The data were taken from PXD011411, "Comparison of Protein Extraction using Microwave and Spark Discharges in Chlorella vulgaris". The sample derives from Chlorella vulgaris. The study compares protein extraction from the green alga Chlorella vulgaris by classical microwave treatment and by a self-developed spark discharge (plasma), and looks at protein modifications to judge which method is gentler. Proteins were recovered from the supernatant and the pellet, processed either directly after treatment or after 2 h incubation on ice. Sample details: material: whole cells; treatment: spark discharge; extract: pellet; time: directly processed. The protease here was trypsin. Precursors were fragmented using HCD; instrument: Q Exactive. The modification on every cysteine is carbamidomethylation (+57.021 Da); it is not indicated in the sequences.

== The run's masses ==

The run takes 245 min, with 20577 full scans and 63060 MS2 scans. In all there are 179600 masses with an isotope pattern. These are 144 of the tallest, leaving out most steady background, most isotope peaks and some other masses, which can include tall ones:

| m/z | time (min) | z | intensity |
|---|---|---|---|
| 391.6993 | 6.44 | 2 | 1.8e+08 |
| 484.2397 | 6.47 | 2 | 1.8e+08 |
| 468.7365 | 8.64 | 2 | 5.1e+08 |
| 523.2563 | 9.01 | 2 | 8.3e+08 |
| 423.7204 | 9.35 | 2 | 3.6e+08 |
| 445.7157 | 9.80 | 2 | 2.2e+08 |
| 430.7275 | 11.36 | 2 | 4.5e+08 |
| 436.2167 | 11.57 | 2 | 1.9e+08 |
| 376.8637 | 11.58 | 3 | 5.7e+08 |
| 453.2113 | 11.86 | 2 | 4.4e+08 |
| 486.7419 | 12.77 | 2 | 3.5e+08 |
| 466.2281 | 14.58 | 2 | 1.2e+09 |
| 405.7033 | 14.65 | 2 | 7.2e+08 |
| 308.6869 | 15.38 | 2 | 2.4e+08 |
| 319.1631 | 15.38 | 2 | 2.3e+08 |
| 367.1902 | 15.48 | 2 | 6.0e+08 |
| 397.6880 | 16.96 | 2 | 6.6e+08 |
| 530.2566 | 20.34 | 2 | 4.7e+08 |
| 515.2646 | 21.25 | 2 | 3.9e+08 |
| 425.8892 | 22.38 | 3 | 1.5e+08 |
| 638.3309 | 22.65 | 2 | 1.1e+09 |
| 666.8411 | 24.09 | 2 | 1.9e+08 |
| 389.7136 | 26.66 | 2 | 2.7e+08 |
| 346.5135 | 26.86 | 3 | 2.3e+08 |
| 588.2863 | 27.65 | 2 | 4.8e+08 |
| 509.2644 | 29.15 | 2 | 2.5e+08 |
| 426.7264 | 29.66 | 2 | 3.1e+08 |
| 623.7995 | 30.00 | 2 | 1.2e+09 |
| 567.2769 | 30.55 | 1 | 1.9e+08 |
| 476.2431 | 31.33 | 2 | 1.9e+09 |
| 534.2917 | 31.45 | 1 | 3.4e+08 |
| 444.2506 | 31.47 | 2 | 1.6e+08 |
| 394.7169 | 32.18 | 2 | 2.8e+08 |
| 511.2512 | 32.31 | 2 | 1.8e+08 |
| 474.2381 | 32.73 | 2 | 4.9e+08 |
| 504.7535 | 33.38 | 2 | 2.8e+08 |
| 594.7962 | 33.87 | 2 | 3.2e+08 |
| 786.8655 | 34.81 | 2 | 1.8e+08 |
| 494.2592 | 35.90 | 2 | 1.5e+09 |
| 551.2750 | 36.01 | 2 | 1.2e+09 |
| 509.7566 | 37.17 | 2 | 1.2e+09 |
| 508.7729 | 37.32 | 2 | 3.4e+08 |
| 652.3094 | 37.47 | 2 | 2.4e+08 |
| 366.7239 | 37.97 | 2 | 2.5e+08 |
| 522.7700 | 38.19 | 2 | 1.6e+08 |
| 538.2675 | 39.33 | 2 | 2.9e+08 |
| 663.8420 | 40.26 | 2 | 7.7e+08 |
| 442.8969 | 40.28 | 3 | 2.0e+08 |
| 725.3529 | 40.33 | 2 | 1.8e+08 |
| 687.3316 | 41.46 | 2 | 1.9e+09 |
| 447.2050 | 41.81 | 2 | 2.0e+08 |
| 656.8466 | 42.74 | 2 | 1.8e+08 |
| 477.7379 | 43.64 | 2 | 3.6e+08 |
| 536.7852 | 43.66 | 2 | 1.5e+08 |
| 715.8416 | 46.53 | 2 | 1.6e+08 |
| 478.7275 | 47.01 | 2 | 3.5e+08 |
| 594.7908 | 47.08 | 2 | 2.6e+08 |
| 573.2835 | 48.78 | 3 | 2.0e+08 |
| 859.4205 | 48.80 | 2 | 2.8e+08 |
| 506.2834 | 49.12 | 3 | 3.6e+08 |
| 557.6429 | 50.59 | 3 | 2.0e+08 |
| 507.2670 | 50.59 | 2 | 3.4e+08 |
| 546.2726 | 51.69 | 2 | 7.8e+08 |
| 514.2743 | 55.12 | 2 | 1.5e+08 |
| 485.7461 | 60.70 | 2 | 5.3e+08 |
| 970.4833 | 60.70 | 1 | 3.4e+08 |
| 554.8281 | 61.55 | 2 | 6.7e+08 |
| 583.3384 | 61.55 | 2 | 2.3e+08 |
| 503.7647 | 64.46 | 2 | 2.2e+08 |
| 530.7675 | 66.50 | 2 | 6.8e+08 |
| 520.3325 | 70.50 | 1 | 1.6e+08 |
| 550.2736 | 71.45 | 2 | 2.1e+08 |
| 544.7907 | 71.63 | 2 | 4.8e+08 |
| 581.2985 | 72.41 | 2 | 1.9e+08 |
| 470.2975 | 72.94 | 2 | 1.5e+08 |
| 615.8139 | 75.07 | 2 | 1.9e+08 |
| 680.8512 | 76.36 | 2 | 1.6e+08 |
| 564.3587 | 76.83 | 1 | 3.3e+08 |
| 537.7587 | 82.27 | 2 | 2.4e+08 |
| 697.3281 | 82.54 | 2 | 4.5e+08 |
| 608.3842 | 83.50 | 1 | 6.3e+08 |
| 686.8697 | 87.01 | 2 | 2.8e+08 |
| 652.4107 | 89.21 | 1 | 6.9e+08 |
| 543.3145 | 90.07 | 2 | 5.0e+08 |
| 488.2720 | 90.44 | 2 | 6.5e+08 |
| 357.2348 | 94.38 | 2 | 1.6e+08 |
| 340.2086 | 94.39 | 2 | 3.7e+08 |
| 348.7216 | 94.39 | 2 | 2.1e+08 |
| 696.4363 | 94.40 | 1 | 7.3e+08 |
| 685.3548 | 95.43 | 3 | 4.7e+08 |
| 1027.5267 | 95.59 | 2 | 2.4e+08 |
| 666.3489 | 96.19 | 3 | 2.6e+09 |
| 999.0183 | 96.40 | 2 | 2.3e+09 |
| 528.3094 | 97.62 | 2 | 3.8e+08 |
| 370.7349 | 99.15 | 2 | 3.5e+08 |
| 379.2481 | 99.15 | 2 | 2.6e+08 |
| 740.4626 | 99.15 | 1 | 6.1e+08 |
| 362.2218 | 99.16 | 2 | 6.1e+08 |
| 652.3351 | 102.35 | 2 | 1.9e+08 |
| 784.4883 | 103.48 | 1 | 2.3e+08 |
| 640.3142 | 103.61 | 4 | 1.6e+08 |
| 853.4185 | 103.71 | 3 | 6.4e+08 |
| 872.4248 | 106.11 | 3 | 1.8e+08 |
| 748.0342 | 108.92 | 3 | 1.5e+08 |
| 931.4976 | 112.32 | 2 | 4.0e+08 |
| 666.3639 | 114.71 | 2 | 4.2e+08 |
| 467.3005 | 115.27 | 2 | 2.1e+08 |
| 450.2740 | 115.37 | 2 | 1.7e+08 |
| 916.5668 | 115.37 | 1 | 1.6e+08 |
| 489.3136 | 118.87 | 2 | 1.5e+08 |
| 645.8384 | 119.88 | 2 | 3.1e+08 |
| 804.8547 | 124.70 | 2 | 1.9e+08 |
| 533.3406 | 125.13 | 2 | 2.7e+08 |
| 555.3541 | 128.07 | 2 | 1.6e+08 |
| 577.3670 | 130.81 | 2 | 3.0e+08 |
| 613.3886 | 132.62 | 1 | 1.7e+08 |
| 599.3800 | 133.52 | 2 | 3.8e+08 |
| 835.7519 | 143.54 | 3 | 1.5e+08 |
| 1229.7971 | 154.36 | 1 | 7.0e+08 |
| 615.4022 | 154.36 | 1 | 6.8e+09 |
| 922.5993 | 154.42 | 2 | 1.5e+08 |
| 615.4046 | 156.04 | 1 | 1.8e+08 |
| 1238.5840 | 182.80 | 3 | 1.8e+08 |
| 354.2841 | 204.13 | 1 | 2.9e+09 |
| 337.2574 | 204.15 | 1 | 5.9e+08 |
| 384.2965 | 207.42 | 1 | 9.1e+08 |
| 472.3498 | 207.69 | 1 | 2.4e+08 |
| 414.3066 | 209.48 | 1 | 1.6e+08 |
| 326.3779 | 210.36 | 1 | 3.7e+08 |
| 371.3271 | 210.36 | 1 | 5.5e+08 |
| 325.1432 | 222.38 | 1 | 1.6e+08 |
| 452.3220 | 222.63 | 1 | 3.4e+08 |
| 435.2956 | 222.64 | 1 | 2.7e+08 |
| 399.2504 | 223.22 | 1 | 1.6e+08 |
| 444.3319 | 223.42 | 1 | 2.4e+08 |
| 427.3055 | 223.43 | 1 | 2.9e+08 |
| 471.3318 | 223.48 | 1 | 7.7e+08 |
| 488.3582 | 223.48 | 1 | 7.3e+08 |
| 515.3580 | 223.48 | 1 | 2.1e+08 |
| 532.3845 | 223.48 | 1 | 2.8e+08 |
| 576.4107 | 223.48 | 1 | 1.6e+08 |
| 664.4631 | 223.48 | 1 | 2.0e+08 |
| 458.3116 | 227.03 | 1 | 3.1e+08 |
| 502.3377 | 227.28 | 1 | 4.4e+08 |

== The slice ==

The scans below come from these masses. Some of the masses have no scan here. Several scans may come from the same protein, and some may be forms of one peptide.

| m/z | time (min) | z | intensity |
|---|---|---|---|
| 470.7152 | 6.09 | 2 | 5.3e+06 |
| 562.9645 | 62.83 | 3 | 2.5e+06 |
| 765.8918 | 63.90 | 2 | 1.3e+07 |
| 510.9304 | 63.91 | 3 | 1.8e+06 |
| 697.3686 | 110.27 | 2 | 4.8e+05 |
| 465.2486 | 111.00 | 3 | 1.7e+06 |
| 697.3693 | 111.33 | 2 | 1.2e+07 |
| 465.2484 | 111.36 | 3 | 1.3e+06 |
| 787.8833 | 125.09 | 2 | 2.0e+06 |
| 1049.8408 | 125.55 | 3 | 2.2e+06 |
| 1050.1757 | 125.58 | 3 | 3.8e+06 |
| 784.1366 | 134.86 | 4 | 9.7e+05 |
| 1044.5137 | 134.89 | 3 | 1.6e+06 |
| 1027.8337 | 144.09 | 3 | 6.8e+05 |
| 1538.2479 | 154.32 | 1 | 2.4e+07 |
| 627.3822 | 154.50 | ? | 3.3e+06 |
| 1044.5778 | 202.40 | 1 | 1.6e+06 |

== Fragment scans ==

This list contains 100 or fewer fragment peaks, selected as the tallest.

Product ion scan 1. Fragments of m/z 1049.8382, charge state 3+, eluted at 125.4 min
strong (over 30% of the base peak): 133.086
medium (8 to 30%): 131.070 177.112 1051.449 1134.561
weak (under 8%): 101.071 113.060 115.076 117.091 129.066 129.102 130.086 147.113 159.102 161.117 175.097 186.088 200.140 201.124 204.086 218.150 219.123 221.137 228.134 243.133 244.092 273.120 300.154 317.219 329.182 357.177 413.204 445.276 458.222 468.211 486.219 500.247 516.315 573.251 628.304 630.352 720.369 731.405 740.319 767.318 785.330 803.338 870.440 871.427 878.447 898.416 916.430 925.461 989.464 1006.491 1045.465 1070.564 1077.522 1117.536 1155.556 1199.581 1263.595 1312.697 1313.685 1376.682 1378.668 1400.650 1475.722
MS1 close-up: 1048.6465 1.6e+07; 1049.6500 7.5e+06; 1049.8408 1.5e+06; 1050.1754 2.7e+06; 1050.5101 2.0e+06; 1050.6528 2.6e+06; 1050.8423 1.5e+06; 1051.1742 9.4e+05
Leading candidate: GADLESTELEGANLSNAVLEGAQM(+15.99)TNAQVAK
Posterior probability: 99%
Source protein: Uncharacterized protein (D9Q98_006680, A0A9D4TKM9)
Marked peaks:
101.071 → a2+
129.066 → b2+
129.102 → y1-H2O+
130.086 → y1-NH3+
147.113 → y1+
200.140 → y2-H2O+
201.124 → y2-NH3+
218.150 → y2+
244.092 → b3+
273.120 → int(SNA)
300.154 → int(ADL)
317.219 → y3+
329.182 → a4+
357.177 → b4+
445.276 → y4+
458.222 → a5+
468.211 → b5-H2O+
486.219 → b5+
516.315 → y5+
573.251 → b6+
630.352 → y6+
731.405 → y7+
785.330 → b8-H2O+
803.338 → b8+
878.447 → y8+
898.416 → b9-H2O+
916.430 → b9+
989.464 → y9-NH3+
1006.491 → y9+
1045.465 → b10+
1070.564 → y11-CH4SO+
1077.522 → y10+
1117.536 → y11-NH3+
1134.561 → y11+
1263.595 → y12+
1376.682 → y13+
1400.650 → b14+

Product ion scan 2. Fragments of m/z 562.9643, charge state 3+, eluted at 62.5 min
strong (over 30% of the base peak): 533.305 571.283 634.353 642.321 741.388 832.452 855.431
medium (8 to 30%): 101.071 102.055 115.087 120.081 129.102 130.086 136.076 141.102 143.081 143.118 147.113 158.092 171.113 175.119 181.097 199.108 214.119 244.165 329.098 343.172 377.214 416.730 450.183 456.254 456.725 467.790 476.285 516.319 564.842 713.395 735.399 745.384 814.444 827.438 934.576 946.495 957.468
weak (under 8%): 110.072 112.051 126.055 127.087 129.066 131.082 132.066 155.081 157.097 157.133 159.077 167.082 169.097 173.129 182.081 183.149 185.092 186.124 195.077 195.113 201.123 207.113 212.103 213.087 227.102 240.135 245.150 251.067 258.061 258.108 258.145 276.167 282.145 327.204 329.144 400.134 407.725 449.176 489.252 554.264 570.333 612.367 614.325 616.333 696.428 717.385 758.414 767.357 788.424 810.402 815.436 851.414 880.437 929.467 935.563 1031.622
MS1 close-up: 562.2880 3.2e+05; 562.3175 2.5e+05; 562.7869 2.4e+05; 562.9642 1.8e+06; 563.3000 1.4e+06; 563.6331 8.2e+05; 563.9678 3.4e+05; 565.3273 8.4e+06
Leading candidate: RADIDAVNPTTGVTTR
Posterior probability: 99%
Source protein: Uncharacterized protein (D9Q98_006680, A0A9D4TKM9)
Marked peaks:
129.102 → int(GV-CO)
131.082 → int(TG-CO)
143.118 → int(AV-CO)
157.097 → int(GV)
158.092 → y1-NH3+
159.077 → int(TG)
171.113 → int(AV)
173.129 → int(VT-CO)
175.119 → y1+
181.097 → int(PT-H2O)
186.124 → int(VN-CO)
199.108 → int(PT)
201.123 → int(VT)
212.103 → int(NP)
214.119 → int(VN)
240.135 → int(TGV-H2O)
258.145 → int(TGV)
276.167 → y2+
343.172 → b3+
377.214 → y3+
407.725 → y8-H2O++
416.730 → y8++
456.254 → b4+
476.285 → y4+
533.305 → y5+
571.283 → b5+
614.325 → a6+
634.353 → y6+
642.321 → b6+
713.395 → a7+
717.385 → y7-H2O+
735.399 → y7+
741.388 → b7+
814.444 → y8-H2O+
827.438 → a8+
832.452 → y8+
855.431 → b8+
929.467 → y9-NH3+
946.495 → y9+

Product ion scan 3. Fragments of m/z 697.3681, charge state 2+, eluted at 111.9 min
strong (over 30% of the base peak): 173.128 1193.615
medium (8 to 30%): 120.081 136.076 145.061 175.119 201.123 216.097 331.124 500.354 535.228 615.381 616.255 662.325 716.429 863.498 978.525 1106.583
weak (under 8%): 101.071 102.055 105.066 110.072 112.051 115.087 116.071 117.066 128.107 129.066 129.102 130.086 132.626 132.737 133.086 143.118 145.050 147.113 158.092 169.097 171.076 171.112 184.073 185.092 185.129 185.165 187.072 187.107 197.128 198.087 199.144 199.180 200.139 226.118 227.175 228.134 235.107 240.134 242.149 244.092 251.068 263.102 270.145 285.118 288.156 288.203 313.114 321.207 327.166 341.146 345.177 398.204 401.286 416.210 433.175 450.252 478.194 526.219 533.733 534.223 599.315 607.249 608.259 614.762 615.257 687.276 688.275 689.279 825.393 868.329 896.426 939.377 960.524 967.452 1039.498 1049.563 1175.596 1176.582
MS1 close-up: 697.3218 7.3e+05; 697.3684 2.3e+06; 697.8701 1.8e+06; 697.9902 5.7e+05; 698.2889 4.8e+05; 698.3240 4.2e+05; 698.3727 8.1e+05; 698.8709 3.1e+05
Leading candidate: SISGADFTDVLIR
Posterior probability: 99%
Source protein: Uncharacterized protein (D9Q98_006680, A0A9D4TKM9)
Marked peaks:
101.071 → int(GA-CO)
117.066 → int(SG-CO)
120.081 → immonium F
129.066 → int(GA)
145.061 → int(SG)
158.092 → y1-NH3+
173.128 → a2+
175.119 → y1+
187.072 → int(AD)
198.087 → int(SGA-H2O)
199.180 → int(LI-CO)
201.123 → b2+
216.097 → int(SGA)
227.175 → int(LI)
235.107 → int(DF-CO)
244.092 → int(GAD)
263.102 → int(DF)
270.145 → b3-H2O+
288.156 → b3+
288.203 → y2+
327.166 → b4-H2O+
331.124 → int(SGAD)
345.177 → b4+
398.204 → b5-H2O+
401.286 → y3+
416.210 → b5+
500.354 → y4+
615.381 → y5+
716.429 → y6+
863.498 → y7+
978.525 → y8+
1049.563 → y9+
1106.583 → y10+
1175.596 → y11-H2O+
1176.582 → y11-NH3+
1193.615 → y11+

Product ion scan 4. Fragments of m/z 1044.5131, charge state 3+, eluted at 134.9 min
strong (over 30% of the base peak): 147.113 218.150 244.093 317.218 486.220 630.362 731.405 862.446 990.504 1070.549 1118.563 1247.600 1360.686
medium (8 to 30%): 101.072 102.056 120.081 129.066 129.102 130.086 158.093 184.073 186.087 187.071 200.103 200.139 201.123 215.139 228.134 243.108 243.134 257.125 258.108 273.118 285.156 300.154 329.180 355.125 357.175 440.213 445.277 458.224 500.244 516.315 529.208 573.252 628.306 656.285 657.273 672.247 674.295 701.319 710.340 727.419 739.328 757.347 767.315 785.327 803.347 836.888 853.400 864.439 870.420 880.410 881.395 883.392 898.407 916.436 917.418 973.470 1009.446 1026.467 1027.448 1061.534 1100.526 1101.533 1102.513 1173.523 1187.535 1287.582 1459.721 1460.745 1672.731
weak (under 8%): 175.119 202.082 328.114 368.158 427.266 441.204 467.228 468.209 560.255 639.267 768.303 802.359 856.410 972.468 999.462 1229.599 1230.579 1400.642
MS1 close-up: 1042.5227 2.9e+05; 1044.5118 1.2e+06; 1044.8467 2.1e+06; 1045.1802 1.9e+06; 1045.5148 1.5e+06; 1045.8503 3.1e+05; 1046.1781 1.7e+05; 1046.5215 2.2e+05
Compared with scan 1, the neutral mass is about 15.98 Da lighter. The peaks in common include scan 1's b14+, y1+, y2+, y3+, y4+, y5+, y6+ and y7+. Shifted by that mass: scan 1's y9+ to 990.504, y10+ to 1061.534, y11+ to 1118.563, y12+ to 1247.600, y13+ to 1360.686.
Leading candidate: GADLESTELEGANLSNAVLEGAQMTNAQVAK
Posterior probability: 99%
Source protein: Uncharacterized protein (D9Q98_006680, A0A9D4TKM9)
Marked peaks:
101.072 → a2+
102.056 → immonium E
129.066 → b2+
129.102 → y1-H2O+
130.086 → y1-NH3+
147.113 → y1+
158.093 → int(AN-CO)
184.073 → int(SN-H2O)
186.087 → int(AN)
187.071 → int(AD)
200.103 → int(AQ)
200.139 → y2-H2O+
201.123 → y2-NH3+
202.082 → int(SN)
215.139 → int(LE-CO)
218.150 → y2+
228.134 → int(NL)
243.108 → int(GAN)
243.134 → int(LE)
244.093 → b3+
257.125 → int(GAQ)
258.108 → int(EGA)
273.118 → int(SNA)
285.156 → int(NAV)
300.154 → int(ADL)
317.218 → y3+
329.180 → a4+
357.175 → b4+
427.266 → y4-H2O+
445.277 → y4+
458.224 → a5+
468.209 → b5-H2O+
486.220 → b5+
516.315 → y5+
573.252 → b6+
630.362 → y6+
656.285 → b7-H2O+
674.295 → b7+
731.405 → y7+
785.327 → b8-H2O+
803.347 → b8+
862.446 → y8+
898.407 → b9-H2O+
916.436 → b9+
973.470 → y9-NH3+
990.504 → y9+
1027.448 → b10-H2O+
1061.534 → y10+
1101.533 → y11-NH3+
1118.563 → y11+
1173.523 → b12+
1229.599 → y24++
1230.579 → y12-NH3+
1247.600 → y12+
1287.582 → b13+
1360.686 → y13+
1400.642 → b14+

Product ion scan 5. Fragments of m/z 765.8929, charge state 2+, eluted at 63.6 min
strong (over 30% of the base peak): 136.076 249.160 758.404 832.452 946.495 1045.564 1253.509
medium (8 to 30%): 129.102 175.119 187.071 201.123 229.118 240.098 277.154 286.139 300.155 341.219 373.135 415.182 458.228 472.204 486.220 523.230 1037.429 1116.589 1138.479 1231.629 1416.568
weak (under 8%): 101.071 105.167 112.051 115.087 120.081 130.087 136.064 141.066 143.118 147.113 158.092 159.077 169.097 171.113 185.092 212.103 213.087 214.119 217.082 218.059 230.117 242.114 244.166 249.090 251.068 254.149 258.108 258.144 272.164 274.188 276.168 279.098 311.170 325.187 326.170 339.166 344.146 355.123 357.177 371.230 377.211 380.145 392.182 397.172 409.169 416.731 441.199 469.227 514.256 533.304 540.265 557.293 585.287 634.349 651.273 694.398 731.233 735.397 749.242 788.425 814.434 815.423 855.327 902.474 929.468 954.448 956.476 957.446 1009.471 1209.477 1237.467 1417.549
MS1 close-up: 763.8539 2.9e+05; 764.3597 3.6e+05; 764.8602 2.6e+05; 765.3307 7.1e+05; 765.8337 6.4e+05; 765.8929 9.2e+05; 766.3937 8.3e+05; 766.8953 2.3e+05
Against scan 2, the neutral mass is about 156.10 Da lighter. Shared peaks include scan 2's y2+, y3+, y5+, y6+, y7+, y8+, y8++ and y9+. Shifted by that mass: scan 2's b3+ to 187.071 (b2+ here), b4+ to 300.155 (b3+ here), b5+ to 415.182 (b4+ here), b6+ to 486.220 (b5+ here), b7+ to 585.287 (b6+ here).
Leading candidate: ADIDAVNPTTGVTTR
Posterior probability: 99%
Source protein: Uncharacterized protein (D9Q98_006680, A0A9D4TKM9)
Marked peaks:
158.092 → y1-NH3+
159.077 → a2+
175.119 → y1+
187.071 → b2+
258.144 → int(TGV)
272.164 → a3+
276.168 → y2+
286.139 → int(DAV)
300.155 → b3+
311.170 → int(VNP)
344.146 → int(DID)
357.177 → int(PTTG)
377.211 → y3+
397.172 → b4-H2O+
415.182 → b4+
416.731 → y8++
458.228 → a5+
486.220 → b5+
533.304 → y5+
557.293 → a6+
585.287 → b6+
634.349 → y6+
735.397 → y7+
814.434 → y8-H2O+
815.423 → y8-NH3+
832.452 → y8+
929.468 → y9-NH3+
946.495 → y9+
1045.564 → y10+
1231.629 → y12+

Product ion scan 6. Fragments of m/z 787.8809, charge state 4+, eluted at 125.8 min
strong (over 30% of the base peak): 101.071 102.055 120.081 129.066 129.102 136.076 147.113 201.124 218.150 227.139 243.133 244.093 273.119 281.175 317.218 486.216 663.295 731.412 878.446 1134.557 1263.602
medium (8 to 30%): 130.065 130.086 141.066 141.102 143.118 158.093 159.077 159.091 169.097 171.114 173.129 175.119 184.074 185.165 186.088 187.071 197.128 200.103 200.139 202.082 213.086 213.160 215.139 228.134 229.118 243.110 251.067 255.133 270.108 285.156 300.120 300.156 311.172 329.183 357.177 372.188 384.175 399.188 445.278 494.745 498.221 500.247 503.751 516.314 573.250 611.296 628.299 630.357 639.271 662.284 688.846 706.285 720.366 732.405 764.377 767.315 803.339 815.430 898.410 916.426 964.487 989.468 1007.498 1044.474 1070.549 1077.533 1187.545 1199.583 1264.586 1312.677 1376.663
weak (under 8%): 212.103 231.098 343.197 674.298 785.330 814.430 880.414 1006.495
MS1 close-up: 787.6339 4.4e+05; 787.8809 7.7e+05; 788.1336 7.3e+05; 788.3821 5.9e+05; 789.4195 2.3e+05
Leading candidate: GADLESTELEGANLSNAVLEGAQM(+15.99)TNAQVAK selected as M+1
Posterior probability: 35%
Could also be: GADLESTELEGAN(+0.98)LSNAVLEGAQM(+15.99)TNAQVAK [30%]; GADLESTELEGANLSN(+0.98)AVLEGAQM(+15.99)TNAQVAK [30%]
The 1 Da shift has two readings: isotope or deamidation.
Source protein: Uncharacterized protein (D9Q98_006680, A0A9D4TKM9)
Marked peaks (best match):
101.071 → a2+
102.055 → immonium E
129.066 → b2+
129.102 → y1-H2O+
130.086 → y1-NH3+
147.113 → y1+
200.139 → y2-H2O+
201.124 → y2-NH3+
218.150 → y2+
243.110 → int(GAN)
244.093 → b3+
273.119 → int(SNA)
285.156 → int(NAV)
300.156 → int(ADL)
317.218 → y3+
329.183 → a4+
357.177 → b4+
372.188 → int(SNAV)
445.278 → y4+
486.216 → b5+
494.745 → y9-H2O++
503.751 → y9++
516.314 → y5+
573.250 → b6+
630.357 → y6+
674.298 → b7+
688.846 → y13++
731.412 → y7+
785.330 → b8-H2O+
803.339 → b8+
878.446 → y8+
898.410 → b9-H2O+
916.426 → b9+
989.468 → y9-NH3+
1006.495 → y9+
1007.498 → y9+ iso1
1077.533 → y10+
1134.557 → y11+
1263.602 → y12+
1312.677 → y13-CH4SO+

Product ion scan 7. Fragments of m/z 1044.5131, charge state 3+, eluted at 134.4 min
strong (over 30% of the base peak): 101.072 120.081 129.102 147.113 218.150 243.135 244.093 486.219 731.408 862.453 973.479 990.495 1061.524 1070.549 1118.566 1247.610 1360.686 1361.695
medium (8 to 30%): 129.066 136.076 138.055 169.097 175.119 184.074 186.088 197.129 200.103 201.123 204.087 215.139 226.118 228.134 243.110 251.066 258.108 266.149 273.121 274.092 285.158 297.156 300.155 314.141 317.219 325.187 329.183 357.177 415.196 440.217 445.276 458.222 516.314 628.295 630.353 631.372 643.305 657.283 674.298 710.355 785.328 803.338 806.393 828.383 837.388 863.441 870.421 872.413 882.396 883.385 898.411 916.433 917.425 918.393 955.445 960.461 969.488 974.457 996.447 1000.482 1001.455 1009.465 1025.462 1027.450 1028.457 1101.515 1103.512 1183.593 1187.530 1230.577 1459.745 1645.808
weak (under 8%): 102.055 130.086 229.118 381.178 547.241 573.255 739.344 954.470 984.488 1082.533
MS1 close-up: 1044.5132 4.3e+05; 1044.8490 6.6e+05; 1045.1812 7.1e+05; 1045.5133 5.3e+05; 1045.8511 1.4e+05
Same precursor as scan 4. Recurring here: that scan's y6+, y7+, y8+, y9+, y10+, y11+, y12+ and y13+.
Leading candidate: GADLESTELEGANLSNAVLEGAQMTNAQVAK
Posterior probability: 99%
Source protein: Uncharacterized protein (D9Q98_006680, A0A9D4TKM9)
Marked peaks:
101.072 → a2+
102.055 → immonium E
129.066 → b2+
129.102 → y1-H2O+
130.086 → y1-NH3+
147.113 → y1+
186.088 → int(AN)
200.103 → int(AQ)
201.123 → y2-NH3+
215.139 → int(LE-CO)
218.150 → y2+
228.134 → int(NL)
229.118 → int(DL)
243.110 → int(GAN)
243.135 → int(LE)
244.093 → b3+
258.108 → int(EGA)
273.121 → int(SNA)
285.158 → int(NAV)
300.155 → int(ADL)
317.219 → y3+
329.183 → a4+
357.177 → b4+
415.196 → int(TNAQ)
445.276 → y4+
458.222 → a5+
486.219 → b5+
516.314 → y5+
573.255 → b6+
630.353 → y6+
674.298 → b7+
731.408 → y7+
785.328 → b8-H2O+
803.338 → b8+
862.453 → y8+
898.411 → b9-H2O+
916.433 → b9+
973.479 → y9-NH3+
990.495 → y9+
1027.450 → b10-H2O+
1028.457 → b10-H2O+ iso1
1061.524 → y10+
1101.515 → y11-NH3+
1118.566 → y11+
1230.577 → y12-NH3+
1247.610 → y12+
1360.686 → y13+
1361.695 → y13+ iso1
1459.745 → y14+

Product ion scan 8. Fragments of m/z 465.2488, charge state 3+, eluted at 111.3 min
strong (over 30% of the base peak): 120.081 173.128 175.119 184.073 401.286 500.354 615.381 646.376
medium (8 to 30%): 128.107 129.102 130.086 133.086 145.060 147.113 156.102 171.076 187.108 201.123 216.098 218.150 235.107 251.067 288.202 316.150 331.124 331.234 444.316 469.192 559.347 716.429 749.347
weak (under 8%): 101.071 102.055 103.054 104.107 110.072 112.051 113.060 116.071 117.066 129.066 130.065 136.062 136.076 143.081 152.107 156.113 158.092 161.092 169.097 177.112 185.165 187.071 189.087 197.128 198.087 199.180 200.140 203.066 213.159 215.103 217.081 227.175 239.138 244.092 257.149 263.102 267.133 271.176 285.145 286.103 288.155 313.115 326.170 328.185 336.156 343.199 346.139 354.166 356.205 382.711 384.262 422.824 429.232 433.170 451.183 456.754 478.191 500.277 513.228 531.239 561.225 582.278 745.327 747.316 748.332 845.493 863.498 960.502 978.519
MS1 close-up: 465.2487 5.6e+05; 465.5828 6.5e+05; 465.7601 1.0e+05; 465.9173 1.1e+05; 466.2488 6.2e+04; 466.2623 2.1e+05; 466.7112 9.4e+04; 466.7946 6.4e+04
The same neutral mass as scan 3, in a different charge state. Shared peaks include that scan's y1+, y2+, y3+, y4+, y5+, y6+, y7+ and y8+.
Leading candidate: SISGADFTDVLIR
Posterior probability: 99%
Source protein: Uncharacterized protein (D9Q98_006680, A0A9D4TKM9)
Marked peaks:
101.071 → int(GA-CO)
117.066 → int(SG-CO)
120.081 → immonium F
129.066 → int(GA)
145.060 → int(SG)
158.092 → y1-NH3+
173.128 → a2+
175.119 → y1+
185.165 → int(VL-CO)
187.071 → int(AD)
187.108 → int(DV-CO)
189.087 → int(TD-CO)
198.087 → int(SGA-H2O)
199.180 → int(LI-CO)
201.123 → b2+
213.159 → int(VL)
215.103 → int(DV)
216.098 → int(SGA)
217.081 → int(TD)
227.175 → int(LI)
235.107 → int(DF-CO)
244.092 → int(GAD)
263.102 → int(DF)
271.176 → y2-NH3+
288.155 → b3+
288.202 → y2+
316.150 → int(TDV)
328.185 → int(DVL)
331.124 → int(SGAD)
384.262 → y3-NH3+
401.286 → y3+
429.232 → int(TDVL)
500.354 → y4+
513.228 → b6-H2O+
531.239 → b6+
615.381 → y5+
716.429 → y6+
845.493 → y7-H2O+
863.498 → y7+
978.519 → y8+

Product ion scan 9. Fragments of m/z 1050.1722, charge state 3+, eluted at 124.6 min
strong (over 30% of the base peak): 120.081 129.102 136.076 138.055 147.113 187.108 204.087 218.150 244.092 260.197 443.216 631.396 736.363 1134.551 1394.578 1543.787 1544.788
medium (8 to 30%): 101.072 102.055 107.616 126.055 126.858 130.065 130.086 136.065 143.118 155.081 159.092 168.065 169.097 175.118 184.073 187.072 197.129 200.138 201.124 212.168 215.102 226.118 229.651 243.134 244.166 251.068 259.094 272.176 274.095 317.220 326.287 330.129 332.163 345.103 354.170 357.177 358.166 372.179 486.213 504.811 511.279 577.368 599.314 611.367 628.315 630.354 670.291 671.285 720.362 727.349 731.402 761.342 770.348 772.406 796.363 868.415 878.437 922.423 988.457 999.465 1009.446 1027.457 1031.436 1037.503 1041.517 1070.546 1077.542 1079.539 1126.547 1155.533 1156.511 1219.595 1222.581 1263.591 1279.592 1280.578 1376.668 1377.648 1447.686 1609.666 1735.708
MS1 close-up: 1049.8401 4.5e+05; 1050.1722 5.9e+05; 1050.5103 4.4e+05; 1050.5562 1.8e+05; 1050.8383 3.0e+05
Leading candidate: GADLESTELEGANLSNAVLEGAQM(+15.99)TNAQVAK selected as M+1
Posterior probability: 35%
Could also be: GADLESTELEGANLSN(+0.98)AVLEGAQM(+15.99)TNAQVAK [25%]; GADLESTELEGAN(+0.98)LSNAVLEGAQM(+15.99)TNAQVAK [25%]
The 1 Da shift has two readings: isotope or deamidation.
Source protein: Uncharacterized protein (D9Q98_006680, A0A9D4TKM9)
Marked peaks (best match):
101.072 → a2+
102.055 → immonium E
129.102 → y1-H2O+
130.086 → y1-NH3+
147.113 → y1+
200.138 → y2-H2O+
201.124 → y2-NH3+
218.150 → y2+
244.092 → b3+
317.220 → y3+
357.177 → b4+
486.213 → b5+
630.354 → y6+
731.402 → y7+
878.437 → y8+
1027.457 → b10-H2O+
1077.542 → y10+
1134.551 → y11+
1155.533 → b12-H2O+
1263.591 → y12+
1376.668 → y13+

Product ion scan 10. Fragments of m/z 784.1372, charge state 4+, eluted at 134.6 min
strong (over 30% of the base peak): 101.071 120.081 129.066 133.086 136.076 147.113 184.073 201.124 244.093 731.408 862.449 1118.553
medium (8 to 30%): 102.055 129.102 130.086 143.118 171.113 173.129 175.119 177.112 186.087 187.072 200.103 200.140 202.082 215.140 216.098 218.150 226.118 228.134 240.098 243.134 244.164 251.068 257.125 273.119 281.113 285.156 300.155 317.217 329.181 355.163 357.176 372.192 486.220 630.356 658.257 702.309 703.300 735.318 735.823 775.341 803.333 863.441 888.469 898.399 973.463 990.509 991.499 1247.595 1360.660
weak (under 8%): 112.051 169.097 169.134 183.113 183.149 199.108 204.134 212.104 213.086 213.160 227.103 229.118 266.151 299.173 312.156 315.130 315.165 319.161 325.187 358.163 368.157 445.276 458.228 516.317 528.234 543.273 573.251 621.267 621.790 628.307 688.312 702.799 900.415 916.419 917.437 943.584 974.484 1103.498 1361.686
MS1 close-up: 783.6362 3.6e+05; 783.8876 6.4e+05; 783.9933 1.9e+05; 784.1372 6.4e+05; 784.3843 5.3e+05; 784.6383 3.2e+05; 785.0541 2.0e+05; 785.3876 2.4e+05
Leading candidate: GADLESTELEGANLSNAVLEGAQMTNAQVAK selected as M+2
Posterior probability: 95%
Source protein: Uncharacterized protein (D9Q98_006680, A0A9D4TKM9)
Marked peaks:
101.071 → a2+
102.055 → immonium E
129.066 → b2+
129.102 → y1-H2O+
130.086 → y1-NH3+
147.113 → y1+
200.140 → y2-H2O+
201.124 → y2-NH3+
216.098 → a3+
218.150 → y2+
244.093 → b3+
257.125 → int(GAQ)
273.119 → int(SNA)
285.156 → int(NAV)
299.173 → int(ANL)
300.155 → int(ADL)
315.165 → int(NLS)
317.217 → y3+
329.181 → a4+
357.176 → b4+
358.163 → int(DLE)
445.276 → y4+
458.228 → a5+
486.220 → b5+
516.317 → y5+
573.251 → b6+
630.356 → y6+
731.408 → y7+
803.333 → b8+
862.449 → y8+
916.419 → b9+
973.463 → y9-NH3+
990.509 → y9+
1118.553 → y11+
1247.595 → y12+

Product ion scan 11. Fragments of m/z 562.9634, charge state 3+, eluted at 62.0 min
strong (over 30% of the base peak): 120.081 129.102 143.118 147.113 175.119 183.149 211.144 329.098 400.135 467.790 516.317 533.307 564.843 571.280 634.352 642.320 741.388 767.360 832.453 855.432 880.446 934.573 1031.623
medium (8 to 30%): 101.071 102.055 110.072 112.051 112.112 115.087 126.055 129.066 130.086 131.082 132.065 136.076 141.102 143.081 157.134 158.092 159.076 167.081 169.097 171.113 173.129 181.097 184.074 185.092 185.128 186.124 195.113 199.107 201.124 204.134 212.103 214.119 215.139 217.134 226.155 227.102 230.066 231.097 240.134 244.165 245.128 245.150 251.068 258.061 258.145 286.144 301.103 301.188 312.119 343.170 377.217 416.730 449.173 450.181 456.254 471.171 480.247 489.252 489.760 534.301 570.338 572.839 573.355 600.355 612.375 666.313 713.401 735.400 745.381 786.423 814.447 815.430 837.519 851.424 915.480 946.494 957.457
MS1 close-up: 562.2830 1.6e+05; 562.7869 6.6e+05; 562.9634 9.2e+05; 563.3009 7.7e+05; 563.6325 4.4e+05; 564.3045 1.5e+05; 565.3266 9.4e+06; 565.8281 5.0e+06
The same precursor as scan 2. Shared peaks include that scan's y1+, y3+, y5+, y6+, y7+, y8+, y8++ and y9+.
Leading candidate: RADIDAVNPTTGVTTR
Posterior probability: 99%
Source protein: Uncharacterized protein (D9Q98_006680, A0A9D4TKM9)
Marked peaks:
158.092 → y1-NH3+
175.119 → y1+
240.134 → int(TGV-H2O)
258.145 → int(TGV)
286.144 → b5++
343.170 → b3+
377.217 → y3+
416.730 → y8++
456.254 → b4+
533.307 → y5+
571.280 → b5+
634.352 → y6+
642.320 → b6+
735.400 → y7+
741.388 → b7+
814.447 → y8-H2O+
815.430 → y8-NH3+
832.453 → y8+
855.432 → b8+
946.494 → y9+

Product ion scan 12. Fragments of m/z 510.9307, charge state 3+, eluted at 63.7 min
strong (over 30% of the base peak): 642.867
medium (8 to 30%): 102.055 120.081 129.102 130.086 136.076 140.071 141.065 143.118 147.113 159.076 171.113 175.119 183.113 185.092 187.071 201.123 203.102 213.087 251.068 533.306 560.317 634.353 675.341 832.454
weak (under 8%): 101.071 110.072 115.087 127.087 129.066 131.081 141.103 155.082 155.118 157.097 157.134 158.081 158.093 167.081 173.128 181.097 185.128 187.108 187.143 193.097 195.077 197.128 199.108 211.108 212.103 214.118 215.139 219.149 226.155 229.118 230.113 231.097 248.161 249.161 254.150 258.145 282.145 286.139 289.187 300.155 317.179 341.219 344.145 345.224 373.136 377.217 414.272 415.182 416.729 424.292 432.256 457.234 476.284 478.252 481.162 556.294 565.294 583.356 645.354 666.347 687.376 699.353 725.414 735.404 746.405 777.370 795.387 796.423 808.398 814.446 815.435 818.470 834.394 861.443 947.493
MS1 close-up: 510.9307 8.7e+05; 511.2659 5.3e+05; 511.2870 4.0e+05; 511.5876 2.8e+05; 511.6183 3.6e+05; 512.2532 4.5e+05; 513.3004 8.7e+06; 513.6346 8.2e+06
The same neutral mass as scan 5, at another charge and at about the same time. Recurring here: that scan's b4+, y1+, y3+, y5+, y6+, y7+, y8+ and y8++.
Leading candidate: ADIDAVNPTTGVTTR
Posterior probability: 99%
Source protein: Uncharacterized protein (D9Q98_006680, A0A9D4TKM9)
Marked peaks:
158.093 → y1-NH3+
159.076 → a2+
175.119 → y1+
187.071 → b2+
282.145 → b3-H2O+
300.155 → b3+
377.217 → y3+
415.182 → b4+
416.729 → y8++
476.284 → y4+
533.306 → y5+
634.353 → y6+
735.404 → y7+
814.446 → y8-H2O+
815.435 → y8-NH3+
832.454 → y8+

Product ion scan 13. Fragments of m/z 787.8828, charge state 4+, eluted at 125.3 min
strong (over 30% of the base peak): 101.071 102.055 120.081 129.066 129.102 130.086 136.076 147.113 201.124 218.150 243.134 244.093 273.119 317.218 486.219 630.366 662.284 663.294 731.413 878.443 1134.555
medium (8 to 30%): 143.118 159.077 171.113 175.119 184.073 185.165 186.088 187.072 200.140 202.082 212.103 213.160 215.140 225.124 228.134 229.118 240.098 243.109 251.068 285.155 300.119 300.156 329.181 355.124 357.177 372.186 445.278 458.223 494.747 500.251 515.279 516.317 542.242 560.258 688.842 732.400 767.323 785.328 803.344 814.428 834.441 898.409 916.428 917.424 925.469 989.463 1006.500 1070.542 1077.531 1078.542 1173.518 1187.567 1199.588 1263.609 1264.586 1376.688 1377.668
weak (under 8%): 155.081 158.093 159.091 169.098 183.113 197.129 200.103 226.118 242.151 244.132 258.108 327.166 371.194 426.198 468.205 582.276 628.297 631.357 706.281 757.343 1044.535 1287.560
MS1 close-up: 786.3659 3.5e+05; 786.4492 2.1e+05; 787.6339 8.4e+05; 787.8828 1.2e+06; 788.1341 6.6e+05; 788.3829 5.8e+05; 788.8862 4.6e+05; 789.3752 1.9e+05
Leading candidate: GADLESTELEGANLSNAVLEGAQM(+15.99)TNAQVAK selected as M+1
Posterior probability: 90%
Source protein: Uncharacterized protein (D9Q98_006680, A0A9D4TKM9)
Marked peaks:
101.071 → a2+
102.055 → immonium E
129.066 → b2+
129.102 → y1-H2O+
130.086 → y1-NH3+
143.118 → int(AV-CO)
147.113 → y1+
158.093 → int(AN-CO)
159.077 → int(AD-CO)
171.113 → int(AV)
184.073 → int(SN-H2O)
185.165 → int(VL-CO)
186.088 → int(AN)
187.072 → int(AD)
200.103 → int(AQ)
200.140 → y2-H2O+
201.124 → y2-NH3+
202.082 → int(SN)
213.160 → int(VL)
215.140 → int(LE-CO)
218.150 → y2+
225.124 → int(LE-H2O)
228.134 → int(NL)
229.118 → int(DL)
240.098 → int(EGA-H2O)
243.109 → int(GAN)
243.134 → int(LE)
244.093 → b3+
258.108 → int(EGA)
273.119 → int(SNA)
285.155 → int(NAV)
300.156 → int(ADL)
317.218 → y3+
329.181 → a4+
357.177 → b4+
371.194 → int(LEGA)
372.186 → int(SNAV)
445.278 → y4+
458.223 → a5+
468.205 → b5-H2O+
486.219 → b5+
494.747 → y9-H2O++
516.317 → y5+
630.366 → y6+
688.842 → y13++
731.413 → y7+
785.328 → b8-H2O+
803.344 → b8+
878.443 → y8+
898.409 → b9-H2O+
916.428 → b9+
917.424 → b9+ iso1
989.463 → y9-NH3+
1006.500 → y9+
1077.531 → y10+
1078.542 → y10+ iso1
1134.555 → y11+
1173.518 → b12+
1263.609 → y12+
1287.560 → b13+
1376.688 → y13+

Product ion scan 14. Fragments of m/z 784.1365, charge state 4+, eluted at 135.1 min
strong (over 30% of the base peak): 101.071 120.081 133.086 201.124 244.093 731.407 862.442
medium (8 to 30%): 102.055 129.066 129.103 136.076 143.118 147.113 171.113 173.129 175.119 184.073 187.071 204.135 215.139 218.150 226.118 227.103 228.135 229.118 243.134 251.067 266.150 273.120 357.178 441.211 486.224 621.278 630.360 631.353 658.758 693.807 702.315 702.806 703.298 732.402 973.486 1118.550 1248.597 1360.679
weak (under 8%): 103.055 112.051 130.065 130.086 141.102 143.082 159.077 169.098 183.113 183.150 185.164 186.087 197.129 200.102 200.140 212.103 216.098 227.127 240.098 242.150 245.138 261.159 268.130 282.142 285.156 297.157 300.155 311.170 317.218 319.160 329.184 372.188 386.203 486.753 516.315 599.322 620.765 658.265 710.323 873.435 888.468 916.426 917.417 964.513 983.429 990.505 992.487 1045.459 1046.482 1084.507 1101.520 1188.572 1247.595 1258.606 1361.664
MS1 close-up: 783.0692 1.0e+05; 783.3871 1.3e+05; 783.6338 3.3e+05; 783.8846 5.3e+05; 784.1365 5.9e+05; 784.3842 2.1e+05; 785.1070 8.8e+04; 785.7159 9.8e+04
Leading candidate: GADLESTELEGANLSNAVLEGAQMTNAQVAK selected as M+2
Posterior probability: 95%
Source protein: Uncharacterized protein (D9Q98_006680, A0A9D4TKM9)
Marked peaks:
101.071 → a2+
102.055 → immonium E
129.066 → b2+
129.103 → y1-H2O+
130.086 → y1-NH3+
147.113 → y1+
200.140 → y2-H2O+
201.124 → y2-NH3+
216.098 → a3+
218.150 → y2+
244.093 → b3+
273.120 → int(SNA)
285.156 → int(NAV)
300.155 → int(ADL)
317.218 → y3+
329.184 → a4+
357.178 → b4+
372.188 → int(SNAV)
386.203 → int(ANLS)
486.224 → b5+
486.753 → y9-H2O++
516.315 → y5+
630.360 → y6+
731.407 → y7+
862.442 → y8+
916.426 → b9+
973.486 → y9-NH3+
990.505 → y9+
1045.459 → b10+
1101.520 → y11-NH3+
1118.550 → y11+
1247.595 → y12+
1248.597 → y12+ iso1
1360.679 → y13+

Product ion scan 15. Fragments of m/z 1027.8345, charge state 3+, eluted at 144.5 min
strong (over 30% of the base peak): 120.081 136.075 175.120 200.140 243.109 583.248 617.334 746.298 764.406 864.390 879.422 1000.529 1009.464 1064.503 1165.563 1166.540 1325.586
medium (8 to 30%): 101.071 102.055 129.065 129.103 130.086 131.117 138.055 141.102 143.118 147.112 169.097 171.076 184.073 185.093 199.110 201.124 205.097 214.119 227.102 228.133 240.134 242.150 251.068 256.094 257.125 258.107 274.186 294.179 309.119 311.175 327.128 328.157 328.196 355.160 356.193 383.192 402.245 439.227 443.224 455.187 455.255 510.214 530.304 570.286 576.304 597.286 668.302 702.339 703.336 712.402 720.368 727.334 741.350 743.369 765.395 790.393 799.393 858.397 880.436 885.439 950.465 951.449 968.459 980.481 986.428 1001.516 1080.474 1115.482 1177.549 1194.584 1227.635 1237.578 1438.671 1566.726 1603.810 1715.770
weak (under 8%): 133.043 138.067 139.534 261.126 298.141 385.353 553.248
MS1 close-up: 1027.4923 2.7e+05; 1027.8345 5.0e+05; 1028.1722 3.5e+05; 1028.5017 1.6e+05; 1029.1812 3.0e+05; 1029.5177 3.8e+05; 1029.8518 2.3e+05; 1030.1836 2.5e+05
Leading candidate: GANLSGANLENVNLFGALCTNADFSGANLR selected as M+1
Posterior probability: 85%
Could also be: GANLSGAN(+0.98)LENVNLFGALCTNADFSGANLR [15%]
The 1 Da shift has two readings: isotope or deamidation.
Source protein: Uncharacterized protein (D9Q98_006680, A0A9D4TKM9)
Marked peaks (best match):
101.071 → a2+
102.055 → immonium E
120.081 → immonium F
129.065 → b2+
133.043 → immonium C(cam)
175.120 → y1+
242.150 → int(GAL)
243.109 → b3+
328.196 → a4+
356.193 → b4+
402.245 → y3+
443.224 → b5+
530.304 → y5+
617.334 → y6+
668.302 → b8-NH3+
764.406 → y7+
879.422 → y8+
950.465 → y9+
1064.503 → y10+
1165.563 → y11+
1237.578 → b13-NH3+
1325.586 → y12+
1438.671 → y13+
1566.726 → y15+

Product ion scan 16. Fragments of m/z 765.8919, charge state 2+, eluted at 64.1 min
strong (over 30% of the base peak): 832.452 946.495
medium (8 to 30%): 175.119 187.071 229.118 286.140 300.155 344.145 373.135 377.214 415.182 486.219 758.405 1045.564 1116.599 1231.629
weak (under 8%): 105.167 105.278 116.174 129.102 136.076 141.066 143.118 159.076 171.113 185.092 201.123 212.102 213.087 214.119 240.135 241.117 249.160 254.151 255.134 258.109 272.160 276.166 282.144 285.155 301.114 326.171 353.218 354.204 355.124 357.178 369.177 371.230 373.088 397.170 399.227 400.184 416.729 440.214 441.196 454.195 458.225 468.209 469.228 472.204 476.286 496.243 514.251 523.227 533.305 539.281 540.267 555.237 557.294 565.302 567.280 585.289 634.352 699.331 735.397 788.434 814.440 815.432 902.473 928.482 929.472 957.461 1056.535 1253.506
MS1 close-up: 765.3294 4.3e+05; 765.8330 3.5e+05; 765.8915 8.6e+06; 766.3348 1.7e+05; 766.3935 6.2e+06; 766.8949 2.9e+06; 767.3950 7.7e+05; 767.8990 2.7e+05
Same neutral mass as scan 12, at another charge and at about the same time. Recurring here: that scan's y1+, y3+, y4+, y5+, y6+, y7+, y8+ and y8++.
Leading candidate: ADIDAVNPTTGVTTR
Posterior probability: 99%
Source protein: Uncharacterized protein (D9Q98_006680, A0A9D4TKM9)
Marked peaks:
143.118 → int(AV-CO)
159.076 → a2+
171.113 → int(AV)
175.119 → y1+
187.071 → b2+
201.123 → int(VT)
212.102 → int(NP)
214.119 → int(VN)
229.118 → int(DI)
272.160 → a3+
276.166 → y2+
282.144 → b3-H2O+
285.155 → int(AVN)
286.140 → int(DAV)
300.155 → b3+
344.145 → int(DID)
357.178 → int(PTTG)
377.214 → y3+
397.170 → b4-H2O+
400.184 → int(DAVN)
415.182 → b4+
416.729 → y8++
458.225 → a5+
468.209 → b5-H2O+
476.286 → y4+
486.219 → b5+
533.305 → y5+
557.294 → a6+
567.280 → b6-H2O+
585.289 → b6+
634.352 → y6+
699.331 → b7+
735.397 → y7+
814.440 → y8-H2O+
815.432 → y8-NH3+
832.452 → y8+
928.482 → y9-H2O+
929.472 → y9-NH3+
946.495 → y9+
1045.564 → y10+
1116.599 → y11+
1231.629 → y12+

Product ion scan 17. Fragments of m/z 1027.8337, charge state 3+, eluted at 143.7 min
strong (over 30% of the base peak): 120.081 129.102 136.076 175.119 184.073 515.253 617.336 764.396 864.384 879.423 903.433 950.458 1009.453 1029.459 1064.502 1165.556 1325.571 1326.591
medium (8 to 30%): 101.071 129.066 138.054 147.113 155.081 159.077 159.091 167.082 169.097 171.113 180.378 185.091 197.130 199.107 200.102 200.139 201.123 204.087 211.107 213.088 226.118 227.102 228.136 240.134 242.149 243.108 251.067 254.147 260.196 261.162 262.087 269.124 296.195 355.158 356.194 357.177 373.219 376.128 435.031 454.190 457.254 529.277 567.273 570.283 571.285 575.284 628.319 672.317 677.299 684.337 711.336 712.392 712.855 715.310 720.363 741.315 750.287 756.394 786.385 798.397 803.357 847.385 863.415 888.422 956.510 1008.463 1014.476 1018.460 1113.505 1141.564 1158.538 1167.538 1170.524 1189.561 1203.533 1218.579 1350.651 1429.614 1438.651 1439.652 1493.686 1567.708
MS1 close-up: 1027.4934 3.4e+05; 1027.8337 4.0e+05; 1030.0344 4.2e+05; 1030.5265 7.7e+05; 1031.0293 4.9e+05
Leading candidate: GANLSGANLENVNLFGALCTNADFSGANLR selected as M+1
Posterior probability: 90%
Source protein: Uncharacterized protein (D9Q98_006680, A0A9D4TKM9)
Marked peaks:
101.071 → a2+
120.081 → immonium F
129.066 → b2+
175.119 → y1+
242.149 → int(GAL)
243.108 → b3+
356.194 → b4+
357.177 → int(NLE)
376.128 → int(CTN)
571.285 → b7+
617.336 → y6+
711.336 → y13-NH3++
764.396 → y7+
798.397 → b9+
879.423 → y8+
950.458 → y9+
1064.502 → y10+
1165.556 → y11+
1189.561 → y22-H2O++
1325.571 → y12+
1350.651 → b14-NH3+
1438.651 → y13+
1439.652 → y13+ iso1

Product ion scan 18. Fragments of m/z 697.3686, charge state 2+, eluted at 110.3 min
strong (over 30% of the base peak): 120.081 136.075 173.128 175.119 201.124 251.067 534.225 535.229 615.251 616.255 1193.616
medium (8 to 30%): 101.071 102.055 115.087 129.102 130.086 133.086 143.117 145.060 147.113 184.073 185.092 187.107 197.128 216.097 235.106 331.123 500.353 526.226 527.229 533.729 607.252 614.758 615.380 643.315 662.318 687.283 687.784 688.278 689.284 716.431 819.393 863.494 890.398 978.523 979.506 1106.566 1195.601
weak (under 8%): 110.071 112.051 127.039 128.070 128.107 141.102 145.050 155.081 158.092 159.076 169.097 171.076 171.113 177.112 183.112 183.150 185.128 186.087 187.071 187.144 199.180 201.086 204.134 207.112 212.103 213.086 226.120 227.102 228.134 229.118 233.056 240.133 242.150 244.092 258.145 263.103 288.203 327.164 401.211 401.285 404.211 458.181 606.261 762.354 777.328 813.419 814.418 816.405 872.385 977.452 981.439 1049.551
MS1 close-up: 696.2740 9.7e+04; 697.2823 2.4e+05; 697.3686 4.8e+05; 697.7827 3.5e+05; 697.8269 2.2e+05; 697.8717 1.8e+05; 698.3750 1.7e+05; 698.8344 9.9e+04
The same precursor as scan 3, but 2 min earlier. Shared peaks include that scan's y4+, y5+, y6+, y7+, y8+, y9+, y10+ and y11+.
Leading candidate: SISGADFTDVLIR
Posterior probability: 99%
Source protein: Uncharacterized protein (D9Q98_006680, A0A9D4TKM9)
Marked peaks:
120.081 → immonium F
158.092 → y1-NH3+
173.128 → a2+
175.119 → y1+
183.112 → b2-H2O+
201.124 → b2+
216.097 → int(SGA)
240.133 → int(ISG-H2O)
244.092 → int(GAD)
258.145 → int(ISG)
288.203 → y2+
327.164 → b4-H2O+
331.123 → int(SGAD)
401.285 → y3+
500.353 → y4+
615.380 → y5+
716.431 → y6+
863.494 → y7+
978.523 → y8+
1049.551 → y9+
1106.566 → y10+
1193.616 → y11+

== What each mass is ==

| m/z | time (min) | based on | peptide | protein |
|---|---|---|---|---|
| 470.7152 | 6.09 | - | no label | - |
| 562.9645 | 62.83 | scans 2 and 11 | RADIDAVNPTTGVTTR | Uncharacterized protein (A0A9D4TKM9) |
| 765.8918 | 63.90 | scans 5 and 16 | ADIDAVNPTTGVTTR | Uncharacterized protein (A0A9D4TKM9) |
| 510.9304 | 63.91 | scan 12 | ADIDAVNPTTGVTTR | Uncharacterized protein (A0A9D4TKM9) |
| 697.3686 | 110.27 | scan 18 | SISGADFTDVLIR | Uncharacterized protein (A0A9D4TKM9) |
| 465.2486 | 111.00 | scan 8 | SISGADFTDVLIR | Uncharacterized protein (A0A9D4TKM9) |
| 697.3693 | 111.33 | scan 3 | SISGADFTDVLIR | Uncharacterized protein (A0A9D4TKM9) |
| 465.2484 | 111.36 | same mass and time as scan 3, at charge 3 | SISGADFTDVLIR | Uncharacterized protein (A0A9D4TKM9) |
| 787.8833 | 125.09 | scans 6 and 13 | GADLESTELEGANLSNAVLEGAQM(+15.99)TNAQVAK selected as M+1 | Uncharacterized protein (A0A9D4TKM9) |
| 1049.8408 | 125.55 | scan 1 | GADLESTELEGANLSNAVLEGAQM(+15.99)TNAQVAK | Uncharacterized protein (A0A9D4TKM9) |
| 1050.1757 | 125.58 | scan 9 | GADLESTELEGANLSNAVLEGAQM(+15.99)TNAQVAK selected as M+1 (uncertain) | Uncharacterized protein (A0A9D4TKM9) |
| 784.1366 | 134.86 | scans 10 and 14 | GADLESTELEGANLSNAVLEGAQMTNAQVAK selected as M+2 | Uncharacterized protein (A0A9D4TKM9) |
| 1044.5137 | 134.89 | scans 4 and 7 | GADLESTELEGANLSNAVLEGAQMTNAQVAK | Uncharacterized protein (A0A9D4TKM9) |
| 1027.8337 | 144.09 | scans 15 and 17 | GANLSGANLENVNLFGALCTNADFSGANLR selected as M+1 | Uncharacterized protein (A0A9D4TKM9) |
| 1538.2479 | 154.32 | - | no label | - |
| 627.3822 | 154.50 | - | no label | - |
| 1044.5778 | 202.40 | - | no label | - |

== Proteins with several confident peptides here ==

- Scans 1, 2, 3, 4, 5, 6, 7, 8, 9, 10, 11, 12, 13, 14, 15, 16, 17 and 18: 5 peptides of Uncharacterized protein (D9Q98_006680, A0A9D4TKM9). These scans cover residues 101-161, 164-176 and 186-201 of its 207 residues.